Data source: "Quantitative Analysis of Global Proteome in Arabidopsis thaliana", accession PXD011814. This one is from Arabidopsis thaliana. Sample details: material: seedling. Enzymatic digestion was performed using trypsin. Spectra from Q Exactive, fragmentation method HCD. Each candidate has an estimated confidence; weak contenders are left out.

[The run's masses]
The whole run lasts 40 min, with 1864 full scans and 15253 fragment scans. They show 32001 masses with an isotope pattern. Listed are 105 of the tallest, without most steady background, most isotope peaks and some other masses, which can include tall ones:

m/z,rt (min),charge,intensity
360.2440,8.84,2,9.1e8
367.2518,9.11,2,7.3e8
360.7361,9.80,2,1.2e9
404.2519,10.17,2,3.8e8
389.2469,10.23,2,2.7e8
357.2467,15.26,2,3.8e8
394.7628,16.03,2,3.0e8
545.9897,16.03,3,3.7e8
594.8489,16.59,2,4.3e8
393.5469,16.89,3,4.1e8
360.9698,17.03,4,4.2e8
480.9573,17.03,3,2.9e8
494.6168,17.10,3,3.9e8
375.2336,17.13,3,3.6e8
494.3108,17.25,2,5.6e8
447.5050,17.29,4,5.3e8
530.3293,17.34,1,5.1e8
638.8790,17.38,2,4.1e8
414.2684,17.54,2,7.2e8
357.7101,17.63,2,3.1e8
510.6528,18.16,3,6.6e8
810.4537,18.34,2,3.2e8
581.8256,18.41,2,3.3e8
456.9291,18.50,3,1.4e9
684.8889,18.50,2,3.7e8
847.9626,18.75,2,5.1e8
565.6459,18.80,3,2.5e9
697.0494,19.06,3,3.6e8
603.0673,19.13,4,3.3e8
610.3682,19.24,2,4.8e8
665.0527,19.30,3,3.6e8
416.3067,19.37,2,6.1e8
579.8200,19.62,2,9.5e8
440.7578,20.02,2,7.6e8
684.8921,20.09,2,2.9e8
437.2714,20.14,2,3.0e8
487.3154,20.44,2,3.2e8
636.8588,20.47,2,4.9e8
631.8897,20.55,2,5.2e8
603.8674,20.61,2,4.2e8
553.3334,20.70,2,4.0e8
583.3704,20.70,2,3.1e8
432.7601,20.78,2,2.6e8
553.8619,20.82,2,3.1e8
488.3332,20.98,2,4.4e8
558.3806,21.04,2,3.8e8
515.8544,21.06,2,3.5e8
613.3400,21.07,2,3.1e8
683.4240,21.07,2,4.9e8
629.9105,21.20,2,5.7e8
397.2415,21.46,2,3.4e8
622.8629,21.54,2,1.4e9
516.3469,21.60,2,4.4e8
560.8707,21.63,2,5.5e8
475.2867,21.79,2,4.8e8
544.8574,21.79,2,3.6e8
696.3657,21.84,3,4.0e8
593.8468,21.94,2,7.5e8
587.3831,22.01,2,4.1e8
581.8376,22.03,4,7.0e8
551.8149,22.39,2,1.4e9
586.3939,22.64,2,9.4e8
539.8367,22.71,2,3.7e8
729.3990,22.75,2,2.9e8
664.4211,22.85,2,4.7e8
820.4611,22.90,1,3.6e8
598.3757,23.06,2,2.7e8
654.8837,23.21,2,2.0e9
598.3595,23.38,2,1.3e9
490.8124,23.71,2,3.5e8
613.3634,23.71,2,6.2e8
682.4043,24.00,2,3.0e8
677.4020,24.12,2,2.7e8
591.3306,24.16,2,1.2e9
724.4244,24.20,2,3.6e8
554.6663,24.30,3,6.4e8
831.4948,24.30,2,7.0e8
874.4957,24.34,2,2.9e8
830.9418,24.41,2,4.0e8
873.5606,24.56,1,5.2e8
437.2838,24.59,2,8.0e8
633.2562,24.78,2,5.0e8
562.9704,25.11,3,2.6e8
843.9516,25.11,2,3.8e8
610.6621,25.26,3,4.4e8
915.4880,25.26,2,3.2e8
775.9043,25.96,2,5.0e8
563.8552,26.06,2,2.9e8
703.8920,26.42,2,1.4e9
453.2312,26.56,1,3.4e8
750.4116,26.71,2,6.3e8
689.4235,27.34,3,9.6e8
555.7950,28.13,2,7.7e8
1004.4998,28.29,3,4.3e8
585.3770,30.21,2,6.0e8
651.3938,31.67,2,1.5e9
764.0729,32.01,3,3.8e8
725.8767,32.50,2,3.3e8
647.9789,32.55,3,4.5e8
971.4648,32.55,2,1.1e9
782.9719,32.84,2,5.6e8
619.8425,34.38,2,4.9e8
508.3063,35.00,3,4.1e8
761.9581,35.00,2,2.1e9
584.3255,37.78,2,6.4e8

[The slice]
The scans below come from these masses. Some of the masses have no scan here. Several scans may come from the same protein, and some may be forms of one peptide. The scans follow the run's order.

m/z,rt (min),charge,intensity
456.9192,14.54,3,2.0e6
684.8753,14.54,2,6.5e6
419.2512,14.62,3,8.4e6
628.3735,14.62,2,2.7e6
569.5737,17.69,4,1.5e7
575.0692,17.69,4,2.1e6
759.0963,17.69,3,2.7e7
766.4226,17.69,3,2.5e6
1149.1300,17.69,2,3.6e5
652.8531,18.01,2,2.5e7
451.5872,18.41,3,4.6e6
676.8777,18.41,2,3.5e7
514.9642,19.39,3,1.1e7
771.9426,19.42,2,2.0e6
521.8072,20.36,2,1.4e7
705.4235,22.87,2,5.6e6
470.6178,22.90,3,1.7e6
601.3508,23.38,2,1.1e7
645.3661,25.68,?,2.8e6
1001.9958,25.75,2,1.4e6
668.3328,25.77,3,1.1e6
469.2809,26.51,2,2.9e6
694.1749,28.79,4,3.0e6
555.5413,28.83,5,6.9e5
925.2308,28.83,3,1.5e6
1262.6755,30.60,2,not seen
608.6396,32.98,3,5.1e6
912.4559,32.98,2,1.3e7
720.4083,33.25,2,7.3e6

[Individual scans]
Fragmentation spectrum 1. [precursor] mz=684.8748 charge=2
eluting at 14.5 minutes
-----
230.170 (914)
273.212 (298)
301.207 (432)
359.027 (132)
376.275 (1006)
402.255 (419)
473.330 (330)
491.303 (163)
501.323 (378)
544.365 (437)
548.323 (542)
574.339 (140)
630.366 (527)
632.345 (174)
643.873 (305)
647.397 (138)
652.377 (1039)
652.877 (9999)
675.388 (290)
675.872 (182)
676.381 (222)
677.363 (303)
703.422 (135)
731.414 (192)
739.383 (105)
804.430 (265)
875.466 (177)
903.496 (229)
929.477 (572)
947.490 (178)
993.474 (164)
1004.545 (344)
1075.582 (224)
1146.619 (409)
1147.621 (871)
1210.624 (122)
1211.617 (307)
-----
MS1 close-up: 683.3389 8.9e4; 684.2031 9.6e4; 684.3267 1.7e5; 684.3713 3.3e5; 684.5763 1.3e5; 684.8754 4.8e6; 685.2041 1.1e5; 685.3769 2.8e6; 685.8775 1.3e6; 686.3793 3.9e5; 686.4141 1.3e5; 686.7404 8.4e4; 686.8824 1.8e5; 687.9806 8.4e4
Candidate: [TMT6plex]-ATVETM[Oxidation]DK[TMT6plex] 99%
Matched peaks:
- 230.170: whole tag
- 273.212: a1
- 301.207: b1
- 376.275: y1
- 402.255: b2
- 473.330: a3
- 491.303: y2
- 501.323: b3
- 574.339: y3-CH4SO
- 630.366: b4
- 652.877: parent-CH4SO++
- 675.388: y4-CH4SO
- 675.872: parent-H2O++
- 703.422: a5
- 731.414: b5
- 739.383: y4
- 804.430: y5-CH4SO
- 903.496: y6-CH4SO
- 929.477: b7-CH4SO
- 993.474: b7
- 1004.545: y7-CH4SO

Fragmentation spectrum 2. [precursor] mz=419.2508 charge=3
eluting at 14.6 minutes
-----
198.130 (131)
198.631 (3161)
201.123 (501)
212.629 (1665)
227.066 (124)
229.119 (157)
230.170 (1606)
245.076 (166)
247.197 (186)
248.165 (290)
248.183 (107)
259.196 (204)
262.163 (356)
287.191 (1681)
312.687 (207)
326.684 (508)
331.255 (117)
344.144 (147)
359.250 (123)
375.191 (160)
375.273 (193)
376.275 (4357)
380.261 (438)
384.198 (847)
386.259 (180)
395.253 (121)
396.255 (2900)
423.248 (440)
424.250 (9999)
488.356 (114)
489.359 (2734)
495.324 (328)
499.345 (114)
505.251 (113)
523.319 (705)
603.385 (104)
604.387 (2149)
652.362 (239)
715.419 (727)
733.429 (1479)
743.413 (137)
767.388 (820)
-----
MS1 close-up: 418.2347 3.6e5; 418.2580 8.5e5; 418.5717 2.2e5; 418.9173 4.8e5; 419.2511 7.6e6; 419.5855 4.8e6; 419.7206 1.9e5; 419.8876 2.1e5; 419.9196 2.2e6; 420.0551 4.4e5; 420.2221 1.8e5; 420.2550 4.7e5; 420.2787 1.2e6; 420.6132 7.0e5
Candidate: [TMT6plex]-GHVEDIK[TMT6plex] 99%
Matched peaks:
- 201.123: int(VE-CO)
- 212.629: b2++
- 227.066: int(ED-H2O)
- 229.119: int(VE)
- 230.170: whole tag
- 245.076: int(ED)
- 259.196: a1
- 262.163: b3++
- 287.191: b1
- 326.684: b4++
- 344.144: int(VED)
- 359.250: y1-NH3
- 375.191: b5-H2O++
- 376.275: y1
- 384.198: b5++
- 396.255: a2
- 424.250: b2
- 489.359: y2
- 495.324: a3
- 523.319: b3
- 604.387: y3
- 652.362: b4
- 715.419: y4-H2O
- 733.429: y4
- 767.388: b5

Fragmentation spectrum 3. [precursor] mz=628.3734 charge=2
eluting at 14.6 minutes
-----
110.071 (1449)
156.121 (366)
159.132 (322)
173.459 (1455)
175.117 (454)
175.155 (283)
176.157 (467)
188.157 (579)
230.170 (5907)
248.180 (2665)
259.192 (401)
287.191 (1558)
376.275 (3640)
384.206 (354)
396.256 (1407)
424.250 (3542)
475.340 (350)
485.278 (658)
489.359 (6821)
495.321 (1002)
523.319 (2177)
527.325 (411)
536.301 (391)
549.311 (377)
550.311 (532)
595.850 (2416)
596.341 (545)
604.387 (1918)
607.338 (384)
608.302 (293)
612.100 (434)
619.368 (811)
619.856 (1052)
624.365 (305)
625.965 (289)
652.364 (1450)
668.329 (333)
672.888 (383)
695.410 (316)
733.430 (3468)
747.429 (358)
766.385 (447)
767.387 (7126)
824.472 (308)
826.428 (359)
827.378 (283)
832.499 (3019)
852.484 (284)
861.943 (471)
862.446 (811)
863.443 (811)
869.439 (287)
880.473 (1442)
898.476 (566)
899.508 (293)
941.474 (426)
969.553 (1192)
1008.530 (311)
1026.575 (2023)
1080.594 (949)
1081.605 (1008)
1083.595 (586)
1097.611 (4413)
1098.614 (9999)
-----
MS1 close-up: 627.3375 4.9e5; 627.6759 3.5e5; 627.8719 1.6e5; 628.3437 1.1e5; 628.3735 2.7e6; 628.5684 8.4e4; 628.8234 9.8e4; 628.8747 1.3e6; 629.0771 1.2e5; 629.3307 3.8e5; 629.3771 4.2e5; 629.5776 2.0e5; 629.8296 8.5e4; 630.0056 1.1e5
The same neutral mass as scan 2, in a different charge state and at about the same time. Recurring here: that scan's b2, b3, b4, b5, y1, y2, y3 and y4.
Candidate: [TMT6plex]-GHVEDIK[TMT6plex] 99%
Matched peaks:
- 110.071: immonium H
- 230.170: whole tag
- 259.192: a1
- 287.191: b1
- 376.275: y1
- 396.256: a2
- 424.250: b2
- 485.278: y6++
- 489.359: y2
- 495.321: a3
- 523.319: b3
- 604.387: y3
- 619.368: parent-H2O++
- 619.856: parent-NH3++
- 624.365: a4
- 652.364: b4
- 733.430: y4
- 767.387: b5
- 832.499: y5
- 880.473: b6
- 969.553: y6

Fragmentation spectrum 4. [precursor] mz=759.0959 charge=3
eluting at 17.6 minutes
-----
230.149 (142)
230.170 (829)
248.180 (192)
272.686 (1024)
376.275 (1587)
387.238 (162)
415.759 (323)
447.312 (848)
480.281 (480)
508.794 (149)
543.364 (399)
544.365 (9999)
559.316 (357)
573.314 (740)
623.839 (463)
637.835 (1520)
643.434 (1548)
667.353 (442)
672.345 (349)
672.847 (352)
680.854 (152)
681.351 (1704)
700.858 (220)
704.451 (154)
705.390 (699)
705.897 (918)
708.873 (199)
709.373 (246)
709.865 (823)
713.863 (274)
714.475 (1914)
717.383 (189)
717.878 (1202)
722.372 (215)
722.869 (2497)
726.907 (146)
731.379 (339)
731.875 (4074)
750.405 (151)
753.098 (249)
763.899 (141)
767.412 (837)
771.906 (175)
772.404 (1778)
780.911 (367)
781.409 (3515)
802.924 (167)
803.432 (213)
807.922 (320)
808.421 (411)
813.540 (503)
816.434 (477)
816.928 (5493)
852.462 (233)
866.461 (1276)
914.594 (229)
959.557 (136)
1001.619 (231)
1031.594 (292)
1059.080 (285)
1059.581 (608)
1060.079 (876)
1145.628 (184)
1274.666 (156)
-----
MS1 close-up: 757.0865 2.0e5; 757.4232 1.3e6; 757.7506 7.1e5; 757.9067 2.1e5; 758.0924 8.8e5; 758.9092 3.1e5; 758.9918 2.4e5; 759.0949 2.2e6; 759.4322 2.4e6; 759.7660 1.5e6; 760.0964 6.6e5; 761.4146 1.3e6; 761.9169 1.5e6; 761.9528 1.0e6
Candidate: [TMT6plex]-NK[TMT6plex]EEGEESTVAVPAK[TMT6plex] 99%
Matched peaks:
- 230.170: whole tag
- 272.686: y3++
- 376.275: y1
- 415.759: b3++
- 447.312: y2
- 480.281: b4++
- 508.794: b5++
- 544.365: y3
- 573.314: b6++
- 637.835: b7++
- 643.434: y4
- 672.345: b8-H2O++
- 672.847: b8-H2O++ iso1
- 681.351: b8++
- 714.475: y5
- 722.869: b9-H2O++
- 731.875: b9++
- 753.098: parent-H2O+++
- 772.404: b10-H2O++
- 781.409: b10++
- 807.922: b11-H2O++
- 808.421: b11-NH3++
- 813.540: y6
- 816.928: b11++
- 866.461: b12++
- 914.594: y7
- 959.557: b4
- 1001.619: y8
- 1145.628: b6
- 1274.666: b7

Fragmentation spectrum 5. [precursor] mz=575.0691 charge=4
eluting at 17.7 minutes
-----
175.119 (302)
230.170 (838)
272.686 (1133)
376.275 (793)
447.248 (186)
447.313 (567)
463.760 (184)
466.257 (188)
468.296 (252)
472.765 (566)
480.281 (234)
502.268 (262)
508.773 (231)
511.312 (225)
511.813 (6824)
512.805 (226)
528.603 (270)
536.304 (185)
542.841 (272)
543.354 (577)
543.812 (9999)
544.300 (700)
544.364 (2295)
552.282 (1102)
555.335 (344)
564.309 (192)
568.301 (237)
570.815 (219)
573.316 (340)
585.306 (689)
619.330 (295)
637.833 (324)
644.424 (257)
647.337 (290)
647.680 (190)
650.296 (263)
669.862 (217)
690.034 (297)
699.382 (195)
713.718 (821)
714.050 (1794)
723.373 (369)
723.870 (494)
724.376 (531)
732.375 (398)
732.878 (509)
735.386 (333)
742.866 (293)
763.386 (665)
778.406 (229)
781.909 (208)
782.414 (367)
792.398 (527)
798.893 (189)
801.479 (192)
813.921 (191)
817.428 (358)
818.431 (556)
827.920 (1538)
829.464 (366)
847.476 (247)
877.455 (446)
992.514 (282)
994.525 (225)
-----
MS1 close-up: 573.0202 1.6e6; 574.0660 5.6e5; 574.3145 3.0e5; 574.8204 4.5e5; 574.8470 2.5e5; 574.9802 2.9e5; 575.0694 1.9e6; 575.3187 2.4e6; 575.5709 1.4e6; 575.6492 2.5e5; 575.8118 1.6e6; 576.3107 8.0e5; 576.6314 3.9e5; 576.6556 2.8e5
Relative to scan 4, the neutral mass is about 21.98 Da heavier. Shared peaks include that scan's b4++, b6++, y1, y2, y3 and y3++. Moved by the same mass, divided by the ion's charge: that scan's b9++ to 742.866, b10++ to 792.398, b11++ to 827.920, b12++ to 877.455.
Candidate: [TMT6plex]-NK[TMT6plex]EEGEESTVAVPAK[TMT6plex] with a sodium ion in place of a proton (+21.982 Da) (unlocalised) 90%
Matched peaks:
- 230.170: whole tag
- 272.686: y3++
- 376.275: y1
- 447.313: y2
- 480.281: b4++
- 544.364: y3
- 564.309: b6-H2O++
- 570.815: parent-NH3++++
- 573.316: b6++
- 669.862: y11++
- 742.866: b9++
- 792.398: b10++
- 798.893: y13++
- 827.920: b11++
- 877.455: b12++

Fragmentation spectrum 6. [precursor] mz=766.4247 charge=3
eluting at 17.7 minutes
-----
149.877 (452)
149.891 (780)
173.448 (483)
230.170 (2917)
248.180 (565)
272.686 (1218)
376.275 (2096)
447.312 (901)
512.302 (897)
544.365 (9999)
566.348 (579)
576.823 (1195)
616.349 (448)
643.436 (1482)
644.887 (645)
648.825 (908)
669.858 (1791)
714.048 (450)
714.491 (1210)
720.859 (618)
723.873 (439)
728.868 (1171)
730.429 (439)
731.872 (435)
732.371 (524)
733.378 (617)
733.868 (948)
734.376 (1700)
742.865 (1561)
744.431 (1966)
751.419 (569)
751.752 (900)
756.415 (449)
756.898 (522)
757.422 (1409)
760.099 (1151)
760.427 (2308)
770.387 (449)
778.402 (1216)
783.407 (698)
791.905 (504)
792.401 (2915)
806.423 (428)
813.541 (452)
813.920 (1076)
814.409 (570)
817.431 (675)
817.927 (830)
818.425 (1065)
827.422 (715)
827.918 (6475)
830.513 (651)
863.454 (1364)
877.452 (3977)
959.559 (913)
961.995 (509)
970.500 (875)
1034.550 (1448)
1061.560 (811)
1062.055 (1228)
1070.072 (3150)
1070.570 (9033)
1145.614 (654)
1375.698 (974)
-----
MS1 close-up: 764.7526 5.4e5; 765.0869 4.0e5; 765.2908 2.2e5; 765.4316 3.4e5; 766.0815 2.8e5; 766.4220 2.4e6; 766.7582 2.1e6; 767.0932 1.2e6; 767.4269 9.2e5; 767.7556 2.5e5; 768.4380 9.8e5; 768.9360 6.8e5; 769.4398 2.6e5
Same neutral mass as scan 5, at another charge and at about the same time. Shared peaks include scan 5's b10++, b11++, b12++, y1, y2, y3, y3++ and y11++.
Candidate: [TMT6plex]-NK[TMT6plex]EEGEESTVAVPAK[TMT6plex] and a sodium ion in place of a proton (+21.982 Da), position not fixed by the fragments 90%
Matched peaks:
- 230.170: whole tag
- 272.686: y3++
- 376.275: y1
- 447.312: y2
- 544.365: y3
- 576.823: y9++
- 616.349: int(K[TMT6plex]EE)
- 643.436: y4
- 648.825: b7++
- 669.858: y11++
- 734.376: y12++
- 742.865: b9++
- 760.427: parent-H2O+++
- 792.401: b10++
- 813.541: y6
- 827.918: b11++
- 830.513: b3
- 877.452: b12++
- 959.559: b4
- 1145.614: b6

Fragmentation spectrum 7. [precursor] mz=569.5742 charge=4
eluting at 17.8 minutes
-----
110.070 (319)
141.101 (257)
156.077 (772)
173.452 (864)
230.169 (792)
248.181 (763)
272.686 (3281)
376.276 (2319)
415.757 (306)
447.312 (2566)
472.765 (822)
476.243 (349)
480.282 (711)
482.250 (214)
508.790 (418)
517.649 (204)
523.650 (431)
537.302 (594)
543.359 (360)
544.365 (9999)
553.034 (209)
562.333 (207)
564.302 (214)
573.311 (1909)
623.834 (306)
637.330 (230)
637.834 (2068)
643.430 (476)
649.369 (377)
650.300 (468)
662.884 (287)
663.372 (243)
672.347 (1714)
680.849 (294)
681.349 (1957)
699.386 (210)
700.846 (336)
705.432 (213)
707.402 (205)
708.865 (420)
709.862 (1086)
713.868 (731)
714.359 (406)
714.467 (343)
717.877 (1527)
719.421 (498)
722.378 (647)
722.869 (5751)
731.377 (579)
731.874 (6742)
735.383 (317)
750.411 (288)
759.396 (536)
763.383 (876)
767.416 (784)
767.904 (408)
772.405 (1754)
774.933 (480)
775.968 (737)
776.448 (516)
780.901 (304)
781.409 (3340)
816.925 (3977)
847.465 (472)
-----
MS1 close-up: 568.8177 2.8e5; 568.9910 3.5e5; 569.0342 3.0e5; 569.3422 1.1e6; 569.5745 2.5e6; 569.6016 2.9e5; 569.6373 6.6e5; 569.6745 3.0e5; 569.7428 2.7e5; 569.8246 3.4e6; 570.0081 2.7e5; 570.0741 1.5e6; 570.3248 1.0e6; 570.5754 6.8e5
Same neutral mass as scan 4, at another charge and at about the same time. Shared peaks include that scan's b10++, b11++, y1, y2, y3, y3++, y4 and y5.
Candidate: [TMT6plex]-NK[TMT6plex]EEGEESTVAVPAK[TMT6plex] 99%
Matched peaks:
- 230.169: whole tag
- 272.686: y3++
- 376.276: y1
- 415.757: b3++
- 447.312: y2
- 480.282: b4++
- 508.790: b5++
- 544.365: y3
- 564.302: b6-H2O++
- 573.311: b6++
- 637.834: b7++
- 643.430: y4
- 672.347: b8-H2O++
- 681.349: b8++
- 714.467: y5
- 722.869: b9-H2O++
- 731.874: b9++
- 772.405: b10-H2O++
- 781.409: b10++
- 816.925: b11++

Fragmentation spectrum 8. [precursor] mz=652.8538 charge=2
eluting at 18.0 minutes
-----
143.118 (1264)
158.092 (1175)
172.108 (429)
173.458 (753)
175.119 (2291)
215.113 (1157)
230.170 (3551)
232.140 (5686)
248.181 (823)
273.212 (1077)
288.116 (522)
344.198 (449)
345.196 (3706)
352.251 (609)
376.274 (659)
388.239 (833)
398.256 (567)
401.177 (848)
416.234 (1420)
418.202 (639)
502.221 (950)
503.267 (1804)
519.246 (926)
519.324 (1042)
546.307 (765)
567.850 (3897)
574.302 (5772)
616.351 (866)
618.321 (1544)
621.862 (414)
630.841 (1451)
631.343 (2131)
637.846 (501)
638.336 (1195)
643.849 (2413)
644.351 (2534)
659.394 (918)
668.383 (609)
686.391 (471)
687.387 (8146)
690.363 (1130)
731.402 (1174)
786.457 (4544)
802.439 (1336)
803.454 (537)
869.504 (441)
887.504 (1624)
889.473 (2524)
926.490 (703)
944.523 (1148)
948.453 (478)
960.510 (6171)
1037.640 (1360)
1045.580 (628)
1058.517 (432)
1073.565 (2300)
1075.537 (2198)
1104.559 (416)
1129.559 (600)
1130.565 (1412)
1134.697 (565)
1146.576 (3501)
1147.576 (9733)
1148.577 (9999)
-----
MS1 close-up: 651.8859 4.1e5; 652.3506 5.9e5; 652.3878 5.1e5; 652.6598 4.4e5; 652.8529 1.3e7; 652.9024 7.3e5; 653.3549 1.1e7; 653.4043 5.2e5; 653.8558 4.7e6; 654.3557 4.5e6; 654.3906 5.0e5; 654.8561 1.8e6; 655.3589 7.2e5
Candidate: [TMT6plex]-DASAIVTGEGR 99%
Matched peaks:
- 158.092: y1-NH3
- 175.119: y1
- 215.113: y2-NH3
- 230.170: whole tag
- 232.140: y2
- 288.116: int(TGE)
- 345.196: b1
- 388.239: a2
- 401.177: y4-NH3
- 416.234: b2
- 418.202: y4
- 502.221: y5-NH3
- 503.267: b3
- 519.246: y5
- 546.307: a4
- 574.302: b4
- 618.321: y6
- 643.849: parent-H2O++
- 644.351: parent-H2O++ iso1
- 659.394: a5
- 687.387: b5
- 731.402: y7
- 786.457: b6
- 802.439: y8
- 887.504: b7
- 889.473: y9
- 944.523: b8
- 960.510: y10
- 1073.565: b9

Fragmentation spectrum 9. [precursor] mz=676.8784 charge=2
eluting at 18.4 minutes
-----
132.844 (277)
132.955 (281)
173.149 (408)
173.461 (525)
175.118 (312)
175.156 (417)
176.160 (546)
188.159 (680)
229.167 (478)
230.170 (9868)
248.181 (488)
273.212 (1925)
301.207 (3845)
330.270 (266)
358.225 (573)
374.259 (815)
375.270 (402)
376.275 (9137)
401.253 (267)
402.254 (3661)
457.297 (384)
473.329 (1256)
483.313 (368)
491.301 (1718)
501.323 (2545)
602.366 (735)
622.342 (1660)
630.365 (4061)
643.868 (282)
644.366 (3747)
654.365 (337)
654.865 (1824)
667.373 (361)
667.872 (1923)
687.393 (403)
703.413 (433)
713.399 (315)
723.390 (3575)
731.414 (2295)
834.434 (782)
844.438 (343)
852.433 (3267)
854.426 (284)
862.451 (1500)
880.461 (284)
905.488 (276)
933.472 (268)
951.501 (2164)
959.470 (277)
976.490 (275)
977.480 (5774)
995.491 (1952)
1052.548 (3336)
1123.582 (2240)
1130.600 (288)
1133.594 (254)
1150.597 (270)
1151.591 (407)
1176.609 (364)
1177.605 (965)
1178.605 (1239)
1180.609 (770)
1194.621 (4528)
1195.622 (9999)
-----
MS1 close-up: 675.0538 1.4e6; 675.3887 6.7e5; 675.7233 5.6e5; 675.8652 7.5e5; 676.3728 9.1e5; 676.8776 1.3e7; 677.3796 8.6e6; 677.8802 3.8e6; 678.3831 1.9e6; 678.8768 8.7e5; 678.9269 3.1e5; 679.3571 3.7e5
Against scan 1, this peptide measures about 15.99 Da lighter. Recurring here: scan 1's b1, b2, b3, b4, b5, y1 and y2. Shifted by that mass: scan 1's b7 to 977.480, y4 to 723.390.
Candidate: [TMT6plex]-ATVETMDK[TMT6plex] 99%
Matched peaks:
- 230.170: whole tag
- 273.212: a1
- 301.207: b1
- 374.259: a2
- 376.275: y1
- 402.254: b2
- 473.329: a3
- 483.313: b3-H2O
- 491.301: y2
- 501.323: b3
- 602.366: a4
- 622.342: y3
- 630.365: b4
- 667.872: parent-H2O++
- 703.413: a5
- 713.399: b5-H2O
- 723.390: y4
- 731.414: b5
- 844.438: b6-H2O
- 852.433: y5
- 862.451: b6
- 951.501: y6
- 959.470: b7-H2O
- 977.480: b7
- 1052.548: y7

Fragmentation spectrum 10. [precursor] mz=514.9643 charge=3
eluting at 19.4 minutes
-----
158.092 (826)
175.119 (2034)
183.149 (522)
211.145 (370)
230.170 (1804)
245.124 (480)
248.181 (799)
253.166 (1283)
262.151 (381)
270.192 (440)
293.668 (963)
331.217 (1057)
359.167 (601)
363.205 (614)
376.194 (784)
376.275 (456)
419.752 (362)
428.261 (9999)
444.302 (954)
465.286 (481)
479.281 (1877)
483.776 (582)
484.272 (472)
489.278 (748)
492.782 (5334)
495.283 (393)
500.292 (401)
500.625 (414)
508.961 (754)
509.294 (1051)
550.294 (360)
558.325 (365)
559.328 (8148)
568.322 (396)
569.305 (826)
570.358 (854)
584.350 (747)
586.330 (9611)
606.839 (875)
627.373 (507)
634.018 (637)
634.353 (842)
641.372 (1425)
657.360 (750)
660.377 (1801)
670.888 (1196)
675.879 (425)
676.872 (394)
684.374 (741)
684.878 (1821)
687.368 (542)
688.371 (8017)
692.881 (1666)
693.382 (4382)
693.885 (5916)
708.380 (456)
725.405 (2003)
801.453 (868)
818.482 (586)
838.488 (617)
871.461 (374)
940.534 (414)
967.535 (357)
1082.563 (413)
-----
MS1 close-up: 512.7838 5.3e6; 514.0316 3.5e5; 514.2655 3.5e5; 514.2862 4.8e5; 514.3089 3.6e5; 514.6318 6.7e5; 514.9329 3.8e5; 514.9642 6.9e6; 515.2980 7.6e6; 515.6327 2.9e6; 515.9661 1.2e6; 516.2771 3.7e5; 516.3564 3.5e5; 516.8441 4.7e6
Candidate: [TMT6plex]-TLDEIRPINSR 99%
Matched peaks:
- 158.092: y1-NH3
- 175.119: y1
- 183.149: int(PI-CO)
- 211.145: int(PI)
- 230.170: whole tag
- 245.124: y2-NH3
- 262.151: y2
- 270.192: int(IR)
- 293.668: y5++
- 331.217: b1
- 359.167: y3-NH3
- 363.205: y6-NH3++
- 376.194: y3
- 419.752: y7-NH3++
- 428.261: y7++
- 444.302: b2
- 479.281: b6++
- 483.776: y8-H2O++
- 484.272: y8-NH3++
- 489.278: y4
- 492.782: y8++
- 508.961: parent-H2O+++
- 509.294: parent-NH3+++
- 550.294: y9++
- 559.328: b3
- 568.322: y5-H2O
- 569.305: y5-NH3
- 584.350: b8++
- 586.330: y5
- 606.839: y10++
- 641.372: b9++
- 660.377: a4
- 675.879: b10-H2O++
- 688.371: b4
- 725.405: y6-NH3
- 801.453: b5
- 838.488: y7-NH3
- 940.534: b6-NH3
- 967.535: y8-NH3
- 1082.563: y9-NH3

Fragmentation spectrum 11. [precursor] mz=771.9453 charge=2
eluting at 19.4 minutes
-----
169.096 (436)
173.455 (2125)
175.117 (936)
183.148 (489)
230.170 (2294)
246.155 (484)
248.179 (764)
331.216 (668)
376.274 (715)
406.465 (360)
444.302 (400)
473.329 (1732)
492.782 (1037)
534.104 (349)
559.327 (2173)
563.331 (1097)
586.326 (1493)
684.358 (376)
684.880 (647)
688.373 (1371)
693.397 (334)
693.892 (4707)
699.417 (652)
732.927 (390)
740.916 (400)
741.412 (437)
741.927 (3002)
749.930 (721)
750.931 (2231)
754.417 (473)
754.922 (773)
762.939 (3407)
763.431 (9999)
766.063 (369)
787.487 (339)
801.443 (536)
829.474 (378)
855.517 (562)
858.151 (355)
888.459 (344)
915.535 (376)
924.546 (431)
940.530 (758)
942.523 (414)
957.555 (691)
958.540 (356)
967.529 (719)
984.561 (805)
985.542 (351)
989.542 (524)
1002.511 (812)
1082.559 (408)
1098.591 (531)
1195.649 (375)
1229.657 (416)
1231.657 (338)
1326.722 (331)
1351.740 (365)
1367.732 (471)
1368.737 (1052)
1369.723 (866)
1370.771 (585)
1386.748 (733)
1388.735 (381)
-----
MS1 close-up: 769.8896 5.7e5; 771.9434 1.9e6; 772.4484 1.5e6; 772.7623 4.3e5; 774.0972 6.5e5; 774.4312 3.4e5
The same neutral mass as scan 10, at another charge and at about the same time. Shared peaks include scan 10's b1, b2, b3, b4, b5, y1, y5 and y8++.
Candidate: [TMT6plex]-TLDEIRPINSR 99%
Matched peaks:
- 175.117: y1
- 230.170: whole tag
- 331.216: b1
- 444.302: b2
- 492.782: y8++
- 559.327: b3
- 586.326: y5
- 684.880: b10++
- 688.373: b4
- 762.939: parent-H2O++
- 763.431: parent-NH3++
- 801.443: b5
- 855.517: y7
- 940.530: b6-NH3
- 957.555: b6
- 967.529: y8-NH3
- 984.561: y8
- 1082.559: y9-NH3
- 1195.649: y10-NH3
- 1351.740: b10-NH3

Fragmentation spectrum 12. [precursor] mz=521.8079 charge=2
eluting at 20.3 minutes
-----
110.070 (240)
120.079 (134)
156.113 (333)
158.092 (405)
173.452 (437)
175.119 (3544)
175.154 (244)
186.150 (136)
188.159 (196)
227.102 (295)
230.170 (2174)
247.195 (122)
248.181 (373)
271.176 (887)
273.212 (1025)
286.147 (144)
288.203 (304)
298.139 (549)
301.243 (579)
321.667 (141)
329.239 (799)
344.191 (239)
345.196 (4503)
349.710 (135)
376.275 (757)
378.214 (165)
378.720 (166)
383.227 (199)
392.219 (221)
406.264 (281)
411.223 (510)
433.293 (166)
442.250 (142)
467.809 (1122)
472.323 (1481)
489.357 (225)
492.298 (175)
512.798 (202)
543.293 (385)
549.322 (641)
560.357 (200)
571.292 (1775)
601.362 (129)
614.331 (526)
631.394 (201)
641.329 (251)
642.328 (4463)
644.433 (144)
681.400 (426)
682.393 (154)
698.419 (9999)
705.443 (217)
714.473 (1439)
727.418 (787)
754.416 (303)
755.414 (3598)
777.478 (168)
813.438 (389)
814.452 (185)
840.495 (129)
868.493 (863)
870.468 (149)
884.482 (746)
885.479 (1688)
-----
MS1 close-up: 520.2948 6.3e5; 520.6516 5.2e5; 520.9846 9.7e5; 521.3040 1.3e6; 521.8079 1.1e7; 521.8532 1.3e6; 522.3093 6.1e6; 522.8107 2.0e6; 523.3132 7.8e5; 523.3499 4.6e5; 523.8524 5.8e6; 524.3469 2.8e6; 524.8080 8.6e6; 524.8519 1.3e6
Candidate: [TMT6plex]-DPEALLR 65%; or [TMT6plex]-DPEAIIR 35%
These differ only by I and L, which have the same mass.
Matched peaks for the first candidate:
- 158.092: y1-NH3
- 175.119: y1
- 227.102: int(PE)
- 230.170: whole tag
- 271.176: y2-NH3
- 288.203: y2
- 298.139: int(PEA)
- 345.196: b1
- 349.710: y6++
- 411.223: int(PEAL)
- 442.250: b2
- 472.323: y4
- 512.798: parent-H2O++
- 543.293: a3
- 571.292: b3
- 601.362: y5
- 614.331: a4
- 642.328: b4
- 698.419: y6
- 727.418: a5
- 755.414: b5
- 868.493: b6

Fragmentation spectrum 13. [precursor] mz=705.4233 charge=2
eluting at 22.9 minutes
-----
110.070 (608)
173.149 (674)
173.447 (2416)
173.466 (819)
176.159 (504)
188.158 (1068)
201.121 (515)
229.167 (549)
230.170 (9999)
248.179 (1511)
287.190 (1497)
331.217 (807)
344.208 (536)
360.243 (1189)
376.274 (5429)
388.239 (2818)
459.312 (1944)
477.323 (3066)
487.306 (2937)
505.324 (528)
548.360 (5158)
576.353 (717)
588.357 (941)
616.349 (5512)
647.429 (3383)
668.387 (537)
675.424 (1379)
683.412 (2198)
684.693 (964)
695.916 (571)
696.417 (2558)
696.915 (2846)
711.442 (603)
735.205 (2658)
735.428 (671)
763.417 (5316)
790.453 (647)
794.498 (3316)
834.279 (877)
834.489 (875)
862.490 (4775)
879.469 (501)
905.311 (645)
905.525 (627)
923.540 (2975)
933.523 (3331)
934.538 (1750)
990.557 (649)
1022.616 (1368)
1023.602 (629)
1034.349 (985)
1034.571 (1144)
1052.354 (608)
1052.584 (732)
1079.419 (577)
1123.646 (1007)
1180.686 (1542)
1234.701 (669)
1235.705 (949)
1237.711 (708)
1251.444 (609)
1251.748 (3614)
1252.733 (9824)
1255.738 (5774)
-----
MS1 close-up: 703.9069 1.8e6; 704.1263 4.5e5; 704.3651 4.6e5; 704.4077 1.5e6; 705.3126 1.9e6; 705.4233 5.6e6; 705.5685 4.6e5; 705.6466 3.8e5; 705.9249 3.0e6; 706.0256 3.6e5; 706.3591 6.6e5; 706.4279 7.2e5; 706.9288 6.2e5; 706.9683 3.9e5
Candidate: [TMT6plex]-GTVEFVATK[TMT6plex] 99%
Matched peaks:
- 230.170: whole tag
- 287.190: b1
- 360.243: a2
- 376.274: y1
- 388.239: b2
- 459.312: a3
- 477.323: y2
- 487.306: b3
- 548.360: y3
- 588.357: a4
- 616.349: b4
- 647.429: y4
- 696.417: parent-H2O++
- 696.915: parent-NH3++
- 735.428: a5
- 763.417: b5
- 794.498: y5
- 834.489: a6
- 862.490: b6
- 905.525: y6-H2O
- 923.540: y6
- 933.523: b7
- 1022.616: y7
- 1034.571: b8
- 1123.646: y8

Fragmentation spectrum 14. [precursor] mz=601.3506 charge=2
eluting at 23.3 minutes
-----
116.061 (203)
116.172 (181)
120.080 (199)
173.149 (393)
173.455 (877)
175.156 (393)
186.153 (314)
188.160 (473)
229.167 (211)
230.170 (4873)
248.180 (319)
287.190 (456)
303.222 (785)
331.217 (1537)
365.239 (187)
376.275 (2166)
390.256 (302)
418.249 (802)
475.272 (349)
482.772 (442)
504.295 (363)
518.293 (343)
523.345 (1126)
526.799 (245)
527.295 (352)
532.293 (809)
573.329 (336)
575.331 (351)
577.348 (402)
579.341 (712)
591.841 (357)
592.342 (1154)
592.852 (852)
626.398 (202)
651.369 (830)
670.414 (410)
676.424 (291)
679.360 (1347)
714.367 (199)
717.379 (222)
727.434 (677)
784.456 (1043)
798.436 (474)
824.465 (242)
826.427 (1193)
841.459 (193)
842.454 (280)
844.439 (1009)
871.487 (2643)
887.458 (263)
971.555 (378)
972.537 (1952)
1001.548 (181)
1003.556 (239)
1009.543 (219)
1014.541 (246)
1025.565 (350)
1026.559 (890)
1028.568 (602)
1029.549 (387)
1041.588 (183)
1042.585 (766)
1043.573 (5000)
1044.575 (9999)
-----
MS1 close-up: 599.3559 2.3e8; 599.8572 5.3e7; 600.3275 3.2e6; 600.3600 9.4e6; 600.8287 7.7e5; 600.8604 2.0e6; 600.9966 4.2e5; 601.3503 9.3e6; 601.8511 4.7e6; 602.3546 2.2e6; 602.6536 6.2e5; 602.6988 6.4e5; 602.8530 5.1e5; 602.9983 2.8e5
Candidate: [TMT6plex]-TSGGFFK[TMT6plex] 99%
Matched peaks:
- 120.080: immonium F
- 230.170: whole tag
- 303.222: a1
- 331.217: b1
- 376.275: y1
- 390.256: a2
- 418.249: b2
- 475.272: b3
- 504.295: a4
- 523.345: y2
- 532.293: b4
- 592.342: parent-H2O++
- 651.369: a5
- 670.414: y3
- 679.360: b5
- 727.434: y4
- 784.456: y5
- 798.436: a6
- 826.427: b6
- 871.487: y6

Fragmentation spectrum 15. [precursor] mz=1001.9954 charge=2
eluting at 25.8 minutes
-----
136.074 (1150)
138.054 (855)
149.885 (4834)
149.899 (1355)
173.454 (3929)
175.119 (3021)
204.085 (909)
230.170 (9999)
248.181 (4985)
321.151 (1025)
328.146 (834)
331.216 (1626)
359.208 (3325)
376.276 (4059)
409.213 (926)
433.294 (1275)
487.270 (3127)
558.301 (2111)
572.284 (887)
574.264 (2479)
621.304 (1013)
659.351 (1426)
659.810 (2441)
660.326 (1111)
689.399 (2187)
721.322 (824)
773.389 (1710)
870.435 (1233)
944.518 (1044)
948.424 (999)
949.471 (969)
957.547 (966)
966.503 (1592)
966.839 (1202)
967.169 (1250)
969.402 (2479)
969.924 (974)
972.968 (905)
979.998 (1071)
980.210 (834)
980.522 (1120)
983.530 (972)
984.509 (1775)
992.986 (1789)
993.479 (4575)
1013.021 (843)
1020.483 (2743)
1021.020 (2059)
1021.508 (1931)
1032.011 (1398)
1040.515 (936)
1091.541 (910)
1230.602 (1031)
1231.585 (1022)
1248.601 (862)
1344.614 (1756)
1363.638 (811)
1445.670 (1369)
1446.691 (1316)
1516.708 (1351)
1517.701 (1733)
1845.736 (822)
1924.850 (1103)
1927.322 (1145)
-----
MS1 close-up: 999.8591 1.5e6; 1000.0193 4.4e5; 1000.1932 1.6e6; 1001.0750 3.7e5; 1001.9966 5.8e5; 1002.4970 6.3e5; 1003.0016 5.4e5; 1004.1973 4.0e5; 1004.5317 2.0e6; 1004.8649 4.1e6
Candidate: [TMT6plex]-EQATNSC[Carbamidomethyl]INALYAYR 99%
Matched peaks:
- 136.074: immonium Y
- 175.119: y1
- 230.170: whole tag
- 321.151: y2-NH3
- 331.216: a1
- 359.208: b1
- 409.213: y3
- 487.270: b2
- 558.301: b3
- 572.284: y4
- 659.351: b4
- 773.389: b5
- 870.435: y7
- 966.503: y8-NH3
- 983.530: y8
- 992.986: parent-H2O++
- 993.479: parent-NH3++
- 1230.602: y10
- 1344.614: y11
- 1445.670: y12
- 1516.708: y13
- 1517.701: y13 iso1

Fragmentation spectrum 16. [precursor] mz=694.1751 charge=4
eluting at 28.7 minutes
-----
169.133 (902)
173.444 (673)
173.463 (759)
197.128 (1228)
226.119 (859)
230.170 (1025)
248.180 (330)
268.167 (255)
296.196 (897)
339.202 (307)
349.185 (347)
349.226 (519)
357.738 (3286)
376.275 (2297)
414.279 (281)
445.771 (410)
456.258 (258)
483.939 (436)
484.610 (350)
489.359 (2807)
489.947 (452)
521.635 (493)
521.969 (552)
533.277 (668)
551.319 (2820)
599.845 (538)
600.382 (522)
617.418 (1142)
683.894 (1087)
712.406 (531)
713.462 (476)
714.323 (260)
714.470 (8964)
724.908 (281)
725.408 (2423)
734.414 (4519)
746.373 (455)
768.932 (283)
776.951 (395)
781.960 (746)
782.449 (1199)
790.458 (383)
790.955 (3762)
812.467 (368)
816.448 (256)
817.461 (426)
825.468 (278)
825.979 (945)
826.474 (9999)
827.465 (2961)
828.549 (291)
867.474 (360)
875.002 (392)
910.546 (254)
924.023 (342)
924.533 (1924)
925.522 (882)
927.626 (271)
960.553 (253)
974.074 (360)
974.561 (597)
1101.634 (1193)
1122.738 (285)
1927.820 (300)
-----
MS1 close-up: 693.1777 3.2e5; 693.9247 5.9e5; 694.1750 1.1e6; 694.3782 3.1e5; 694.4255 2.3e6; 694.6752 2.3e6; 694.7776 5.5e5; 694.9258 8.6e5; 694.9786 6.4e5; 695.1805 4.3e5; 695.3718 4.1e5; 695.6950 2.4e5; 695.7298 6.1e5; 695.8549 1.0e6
Candidate: [TMT6plex]-STDK[TMT6plex]PNPPATIAPVVLPQLK[TMT6plex] 99%
Matched peaks:
- 169.133: int(PV-CO)
- 197.128: int(PV)
- 226.119: int(PQ)
- 230.170: whole tag
- 268.167: int(APV)
- 296.196: int(PVV)
- 339.202: int(LPQ)
- 349.226: y4-NH3++
- 357.738: y4++
- 376.275: y1
- 414.279: y5++
- 445.771: b4++
- 489.359: y2
- 533.277: b3
- 551.319: b6++
- 599.845: b7++
- 617.418: y3
- 683.894: b9++
- 714.470: y4
- 725.408: b10-H2O++
- 734.414: b10++
- 782.449: b11-NH3++
- 790.955: b11++
- 817.461: b12-H2O++
- 826.474: b12++
- 875.002: b13++
- 924.533: b14++
- 974.074: b15++
- 1101.634: b6
- 1122.738: y8

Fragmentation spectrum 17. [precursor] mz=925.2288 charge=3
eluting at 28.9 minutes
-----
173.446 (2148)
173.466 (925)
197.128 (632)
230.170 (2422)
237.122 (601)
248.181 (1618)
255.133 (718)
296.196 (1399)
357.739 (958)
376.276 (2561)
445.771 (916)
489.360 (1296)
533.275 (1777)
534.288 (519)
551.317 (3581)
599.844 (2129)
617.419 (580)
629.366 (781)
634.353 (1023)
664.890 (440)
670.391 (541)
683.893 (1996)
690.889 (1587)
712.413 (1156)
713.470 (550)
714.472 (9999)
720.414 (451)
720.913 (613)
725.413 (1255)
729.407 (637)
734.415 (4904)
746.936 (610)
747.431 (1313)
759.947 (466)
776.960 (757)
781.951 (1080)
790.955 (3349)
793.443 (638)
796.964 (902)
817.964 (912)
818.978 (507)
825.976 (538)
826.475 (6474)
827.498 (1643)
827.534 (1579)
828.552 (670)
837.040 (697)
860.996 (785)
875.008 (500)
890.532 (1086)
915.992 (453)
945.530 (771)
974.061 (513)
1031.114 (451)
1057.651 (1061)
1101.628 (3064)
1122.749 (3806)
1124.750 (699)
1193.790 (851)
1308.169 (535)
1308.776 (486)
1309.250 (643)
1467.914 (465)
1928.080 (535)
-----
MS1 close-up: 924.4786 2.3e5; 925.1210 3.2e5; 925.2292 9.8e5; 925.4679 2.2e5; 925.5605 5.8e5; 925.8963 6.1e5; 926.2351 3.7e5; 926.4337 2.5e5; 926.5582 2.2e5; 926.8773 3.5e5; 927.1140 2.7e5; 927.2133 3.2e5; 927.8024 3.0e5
The same neutral mass as scan 16, in a different charge state and at about the same time. The peaks in common include scan 16's b13++, b15++, y1, y2, y3, y4, y4++ and y8.
Candidate: [TMT6plex]-STDK[TMT6plex]PNPPATIAPVVLPQLK[TMT6plex] 99%
Matched peaks:
- 197.128: int(PV)
- 230.170: whole tag
- 296.196: int(PVV)
- 357.739: y4++
- 376.276: y1
- 445.771: b4++
- 489.360: y2
- 533.275: b3
- 551.317: b6++
- 599.844: b7++
- 617.419: y3
- 683.893: b9++
- 714.472: y4
- 725.413: b10-H2O++
- 734.415: b10++
- 781.951: b11-H2O++
- 790.955: b11++
- 817.964: b12-NH3++
- 826.475: b12++
- 837.040: y14++
- 875.008: b13++
- 890.532: b4
- 974.061: b15++
- 1101.628: b6
- 1122.749: y8
- 1193.790: y9

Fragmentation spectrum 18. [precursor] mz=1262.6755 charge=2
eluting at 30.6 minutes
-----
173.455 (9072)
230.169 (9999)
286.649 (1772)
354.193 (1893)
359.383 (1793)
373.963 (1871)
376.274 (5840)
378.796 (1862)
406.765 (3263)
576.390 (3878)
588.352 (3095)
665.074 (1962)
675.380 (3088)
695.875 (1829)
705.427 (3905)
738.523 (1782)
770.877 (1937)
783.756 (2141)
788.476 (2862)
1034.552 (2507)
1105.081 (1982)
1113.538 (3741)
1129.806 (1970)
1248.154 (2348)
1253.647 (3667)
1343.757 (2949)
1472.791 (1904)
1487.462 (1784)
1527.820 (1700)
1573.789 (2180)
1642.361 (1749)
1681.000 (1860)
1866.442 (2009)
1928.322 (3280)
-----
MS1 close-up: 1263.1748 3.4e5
Candidate: none found

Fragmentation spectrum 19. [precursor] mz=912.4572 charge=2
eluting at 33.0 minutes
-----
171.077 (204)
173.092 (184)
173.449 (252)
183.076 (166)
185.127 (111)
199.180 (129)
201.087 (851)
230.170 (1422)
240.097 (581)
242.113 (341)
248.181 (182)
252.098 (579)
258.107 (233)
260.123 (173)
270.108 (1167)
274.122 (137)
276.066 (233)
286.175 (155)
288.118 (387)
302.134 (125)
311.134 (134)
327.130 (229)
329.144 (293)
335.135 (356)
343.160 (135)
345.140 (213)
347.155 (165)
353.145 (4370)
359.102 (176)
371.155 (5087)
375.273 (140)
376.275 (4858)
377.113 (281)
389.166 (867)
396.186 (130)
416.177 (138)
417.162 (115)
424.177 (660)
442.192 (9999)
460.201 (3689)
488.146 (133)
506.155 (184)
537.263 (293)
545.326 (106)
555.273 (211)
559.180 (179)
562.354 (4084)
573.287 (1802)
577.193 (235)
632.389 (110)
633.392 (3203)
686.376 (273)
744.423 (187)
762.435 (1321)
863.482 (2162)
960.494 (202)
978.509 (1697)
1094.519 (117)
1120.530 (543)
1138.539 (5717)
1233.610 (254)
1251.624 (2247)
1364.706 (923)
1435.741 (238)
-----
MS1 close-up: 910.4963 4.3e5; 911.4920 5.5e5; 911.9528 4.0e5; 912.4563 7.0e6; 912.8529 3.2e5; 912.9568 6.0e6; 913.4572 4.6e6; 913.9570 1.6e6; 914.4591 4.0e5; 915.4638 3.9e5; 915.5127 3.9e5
Candidate: [Acetyl]-ASSTALIC[Carbamidomethyl]DTEAWK[TMT6plex] 99%
Matched peaks:
- 173.092: a2
- 183.076: b2-H2O
- 185.127: int(AL)
- 201.087: b2
- 230.170: whole tag
- 260.123: a3
- 270.108: b3-H2O
- 274.122: int(IC[Carbamidomethyl])
- 276.066: int(C[Carbamidomethyl]D)
- 286.175: int(TAL)
- 288.118: b3
- 302.134: int(TEA)
- 347.155: int(SSTA)
- 359.102: int(C[Carbamidomethyl]DT-H2O)
- 371.155: b4-H2O
- 376.275: y1
- 377.113: int(C[Carbamidomethyl]DT)
- 389.166: b4
- 417.162: int(DTEA)
- 442.192: b5-H2O
- 460.201: b5
- 506.155: int(C[Carbamidomethyl]DTE)
- 545.326: y2-NH3
- 555.273: b6-H2O
- 562.354: y2
- 573.287: b6
- 633.392: y3
- 686.376: b7
- 744.423: y4-H2O
- 762.435: y4
- 863.482: y5
- 960.494: y6-H2O
- 978.509: y6
- 1120.530: y7-H2O
- 1138.539: y7
- 1233.610: y8-H2O
- 1251.624: y8
- 1364.706: y9
- 1435.741: y10

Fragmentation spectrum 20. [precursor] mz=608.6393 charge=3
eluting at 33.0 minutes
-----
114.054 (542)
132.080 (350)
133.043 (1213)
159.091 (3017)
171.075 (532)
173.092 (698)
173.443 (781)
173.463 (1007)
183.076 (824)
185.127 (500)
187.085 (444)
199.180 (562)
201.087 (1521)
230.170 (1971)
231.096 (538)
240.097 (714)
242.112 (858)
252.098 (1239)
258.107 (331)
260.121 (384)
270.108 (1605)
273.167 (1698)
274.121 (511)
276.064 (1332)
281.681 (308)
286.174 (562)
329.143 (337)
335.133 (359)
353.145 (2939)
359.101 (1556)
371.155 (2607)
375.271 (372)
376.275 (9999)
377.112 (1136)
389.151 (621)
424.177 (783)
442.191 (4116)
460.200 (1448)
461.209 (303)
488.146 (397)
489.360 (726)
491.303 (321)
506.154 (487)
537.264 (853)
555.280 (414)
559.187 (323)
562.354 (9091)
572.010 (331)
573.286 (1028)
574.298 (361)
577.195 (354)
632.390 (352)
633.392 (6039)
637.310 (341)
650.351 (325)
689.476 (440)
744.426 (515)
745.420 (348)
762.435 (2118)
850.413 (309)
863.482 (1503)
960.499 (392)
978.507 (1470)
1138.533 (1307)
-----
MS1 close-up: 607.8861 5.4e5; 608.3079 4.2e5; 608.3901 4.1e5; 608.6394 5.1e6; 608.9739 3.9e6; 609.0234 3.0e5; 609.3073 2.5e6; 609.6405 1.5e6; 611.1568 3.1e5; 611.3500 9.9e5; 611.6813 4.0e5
Same neutral mass as scan 19, at another charge and at about the same time. Recurring here: scan 19's b6, y1, y2, y3, y4, y5, y6 and y7.
Candidate: [Acetyl]-ASSTALIC[Carbamidomethyl]DTEAWK[TMT6plex] 99%
Matched peaks:
- 114.054: b1
- 133.043: immonium C(cam)
- 159.091: immonium W
- 173.092: a2
- 183.076: b2-H2O
- 185.127: int(AL)
- 201.087: b2
- 230.170: whole tag
- 231.096: int(TE)
- 260.121: a3
- 270.108: b3-H2O
- 273.167: y2-NH3++
- 274.121: int(IC[Carbamidomethyl])
- 276.064: int(C[Carbamidomethyl]D)
- 281.681: y2++
- 286.174: int(TAL)
- 359.101: int(C[Carbamidomethyl]DT-H2O)
- 371.155: b4-H2O
- 376.275: y1
- 377.112: int(C[Carbamidomethyl]DT)
- 389.151: int(IC[Carbamidomethyl]D)
- 442.191: b5-H2O
- 460.200: b5
- 506.154: int(C[Carbamidomethyl]DTE)
- 555.280: b6-H2O
- 562.354: y2
- 573.286: b6
- 633.392: y3
- 744.426: y4-H2O
- 762.435: y4
- 863.482: y5
- 960.499: y6-H2O
- 978.507: y6
- 1138.533: y7

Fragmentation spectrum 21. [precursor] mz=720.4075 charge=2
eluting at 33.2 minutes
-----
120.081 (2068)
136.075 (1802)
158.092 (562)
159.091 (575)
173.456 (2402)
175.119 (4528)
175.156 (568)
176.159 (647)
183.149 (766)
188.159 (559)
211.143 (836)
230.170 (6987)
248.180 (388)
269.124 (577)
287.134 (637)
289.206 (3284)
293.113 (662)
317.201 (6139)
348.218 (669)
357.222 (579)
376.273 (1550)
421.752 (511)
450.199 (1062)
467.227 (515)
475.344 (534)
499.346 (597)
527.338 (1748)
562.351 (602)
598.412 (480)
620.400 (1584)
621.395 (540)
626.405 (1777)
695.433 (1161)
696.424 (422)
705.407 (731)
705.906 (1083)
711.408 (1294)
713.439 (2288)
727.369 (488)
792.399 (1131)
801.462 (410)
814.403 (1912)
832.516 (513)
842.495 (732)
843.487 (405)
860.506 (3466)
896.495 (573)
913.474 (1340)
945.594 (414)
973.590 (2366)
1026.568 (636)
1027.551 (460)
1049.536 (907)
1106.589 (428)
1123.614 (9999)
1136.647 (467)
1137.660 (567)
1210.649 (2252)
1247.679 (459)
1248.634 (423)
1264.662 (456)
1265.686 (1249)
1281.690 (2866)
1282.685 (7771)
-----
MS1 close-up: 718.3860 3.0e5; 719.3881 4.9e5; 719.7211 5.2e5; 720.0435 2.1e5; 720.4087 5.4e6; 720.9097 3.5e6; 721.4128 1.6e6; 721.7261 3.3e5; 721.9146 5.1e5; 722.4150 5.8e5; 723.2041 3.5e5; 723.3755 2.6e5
Candidate: [TMT6plex]-SPLVSFLYER 99%
Matched peaks:
- 120.081: immonium F
- 136.075: immonium Y
- 158.092: y1-NH3
- 175.119: y1
- 183.149: int(PL-CO)
- 211.143: int(PL)
- 230.170: whole tag
- 287.134: y2-NH3
- 289.206: a1
- 293.113: int(YE)
- 317.201: b1
- 450.199: y3-NH3
- 467.227: y3
- 499.346: a3
- 527.338: b3
- 598.412: a4
- 626.405: b4
- 695.433: b5-H2O
- 711.408: parent-H2O++
- 713.439: b5
- 727.369: y5
- 814.403: y6
- 832.516: a6
- 842.495: b6-H2O
- 860.506: b6
- 913.474: y7
- 945.594: a7
- 973.590: b7
- 1026.568: y8
- 1106.589: y9-NH3
- 1123.614: y9
- 1136.647: b8
- 1137.660: b8 iso1
- 1247.679: b9-H2O
- 1265.686: b9

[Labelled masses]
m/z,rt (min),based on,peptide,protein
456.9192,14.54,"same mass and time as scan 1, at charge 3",[TMT6plex]-ATVETM[Oxidation]DK[TMT6plex],PGIC
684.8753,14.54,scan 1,[TMT6plex]-ATVETM[Oxidation]DK[TMT6plex],PGIC
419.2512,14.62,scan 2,[TMT6plex]-GHVEDIK[TMT6plex],PGIC
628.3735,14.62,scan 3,[TMT6plex]-GHVEDIK[TMT6plex],PGIC
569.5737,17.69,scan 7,[TMT6plex]-NK[TMT6plex]EEGEESTVAVPAK[TMT6plex],NDHV
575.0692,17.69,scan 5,[TMT6plex]-NK[TMT6plex]EEGEESTVAVPAK[TMT6plex] + a sodium ion in place of a proton (+21.982 Da) (site open),NDHV
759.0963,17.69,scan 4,[TMT6plex]-NK[TMT6plex]EEGEESTVAVPAK[TMT6plex],NDHV
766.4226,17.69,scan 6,"[TMT6plex]-NK[TMT6plex]EEGEESTVAVPAK[TMT6plex] plus a sodium ion in place of a proton (+21.982 Da), site not determined",NDHV
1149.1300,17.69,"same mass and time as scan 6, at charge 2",[TMT6plex]-NK[TMT6plex]EEGEESTVAVPAK[TMT6plex] with a sodium ion in place of a proton (+21.982 Da); the site is not settled,NDHV
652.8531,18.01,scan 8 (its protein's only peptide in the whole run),[TMT6plex]-DASAIVTGEGR,ADNT1 (rests on one peptide)
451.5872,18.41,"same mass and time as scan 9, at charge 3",[TMT6plex]-ATVETMDK[TMT6plex],PGIC
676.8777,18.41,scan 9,[TMT6plex]-ATVETMDK[TMT6plex],PGIC
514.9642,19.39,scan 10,[TMT6plex]-TLDEIRPINSR,PNP1
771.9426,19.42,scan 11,[TMT6plex]-TLDEIRPINSR,PNP1
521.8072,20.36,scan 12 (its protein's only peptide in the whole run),[TMT6plex]-DPEALLR (I or L uncertain),CYP38 (or a close relative) (rests on one peptide)
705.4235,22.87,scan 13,[TMT6plex]-GTVEFVATK[TMT6plex],SEC24C
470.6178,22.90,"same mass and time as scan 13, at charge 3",[TMT6plex]-GTVEFVATK[TMT6plex],SEC24C
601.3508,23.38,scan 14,[TMT6plex]-TSGGFFK[TMT6plex],PNP1
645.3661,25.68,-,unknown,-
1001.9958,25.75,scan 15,[TMT6plex]-EQATNSC[Carbamidomethyl]INALYAYR,SEC24C
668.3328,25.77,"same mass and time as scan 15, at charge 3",[TMT6plex]-EQATNSC[Carbamidomethyl]INALYAYR,SEC24C
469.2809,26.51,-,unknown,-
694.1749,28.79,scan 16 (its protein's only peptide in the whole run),[TMT6plex]-STDK[TMT6plex]PNPPATIAPVVLPQLK[TMT6plex],Ankyrin repeat family protein (Q8VZ34) (rests on one peptide)
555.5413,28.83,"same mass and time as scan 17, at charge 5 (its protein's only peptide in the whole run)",[TMT6plex]-STDK[TMT6plex]PNPPATIAPVVLPQLK[TMT6plex],Ankyrin repeat family protein (Q8VZ34) (rests on one peptide)
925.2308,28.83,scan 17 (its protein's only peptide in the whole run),[TMT6plex]-STDK[TMT6plex]PNPPATIAPVVLPQLK[TMT6plex],Ankyrin repeat family protein (Q8VZ34) (rests on one peptide)
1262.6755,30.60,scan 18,unknown,-
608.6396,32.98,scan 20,[Acetyl]-ASSTALIC[Carbamidomethyl]DTEAWK[TMT6plex],PGIC
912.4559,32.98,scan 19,[Acetyl]-ASSTALIC[Carbamidomethyl]DTEAWK[TMT6plex],PGIC
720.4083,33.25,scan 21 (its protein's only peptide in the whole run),[TMT6plex]-SPLVSFLYER,At2g41040 (rests on one peptide)

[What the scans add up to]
- Scans 1, 2, 3, 9, 19 and 20: 3 peptides of Glucose-6-phosphate isomerase, cytosolic (PGIC, P34795). These scans cover residues 2-15, 19-25 and 58-65 of its 560 residues.
- Scans 10, 11 and 14: 2 peptides of Polyribonucleotide nucleotidyltransferase 1, chloroplastic (PNP1, Q8GZQ3). These scans cover residues 156-162 and 452-462 of its 922 residues.
- Scans 13 and 15: 2 peptides of Protein transport protein SEC24 C (SEC24C, Q9M081). These scans cover residues 487-495 and 856-870 of its 1080 residues.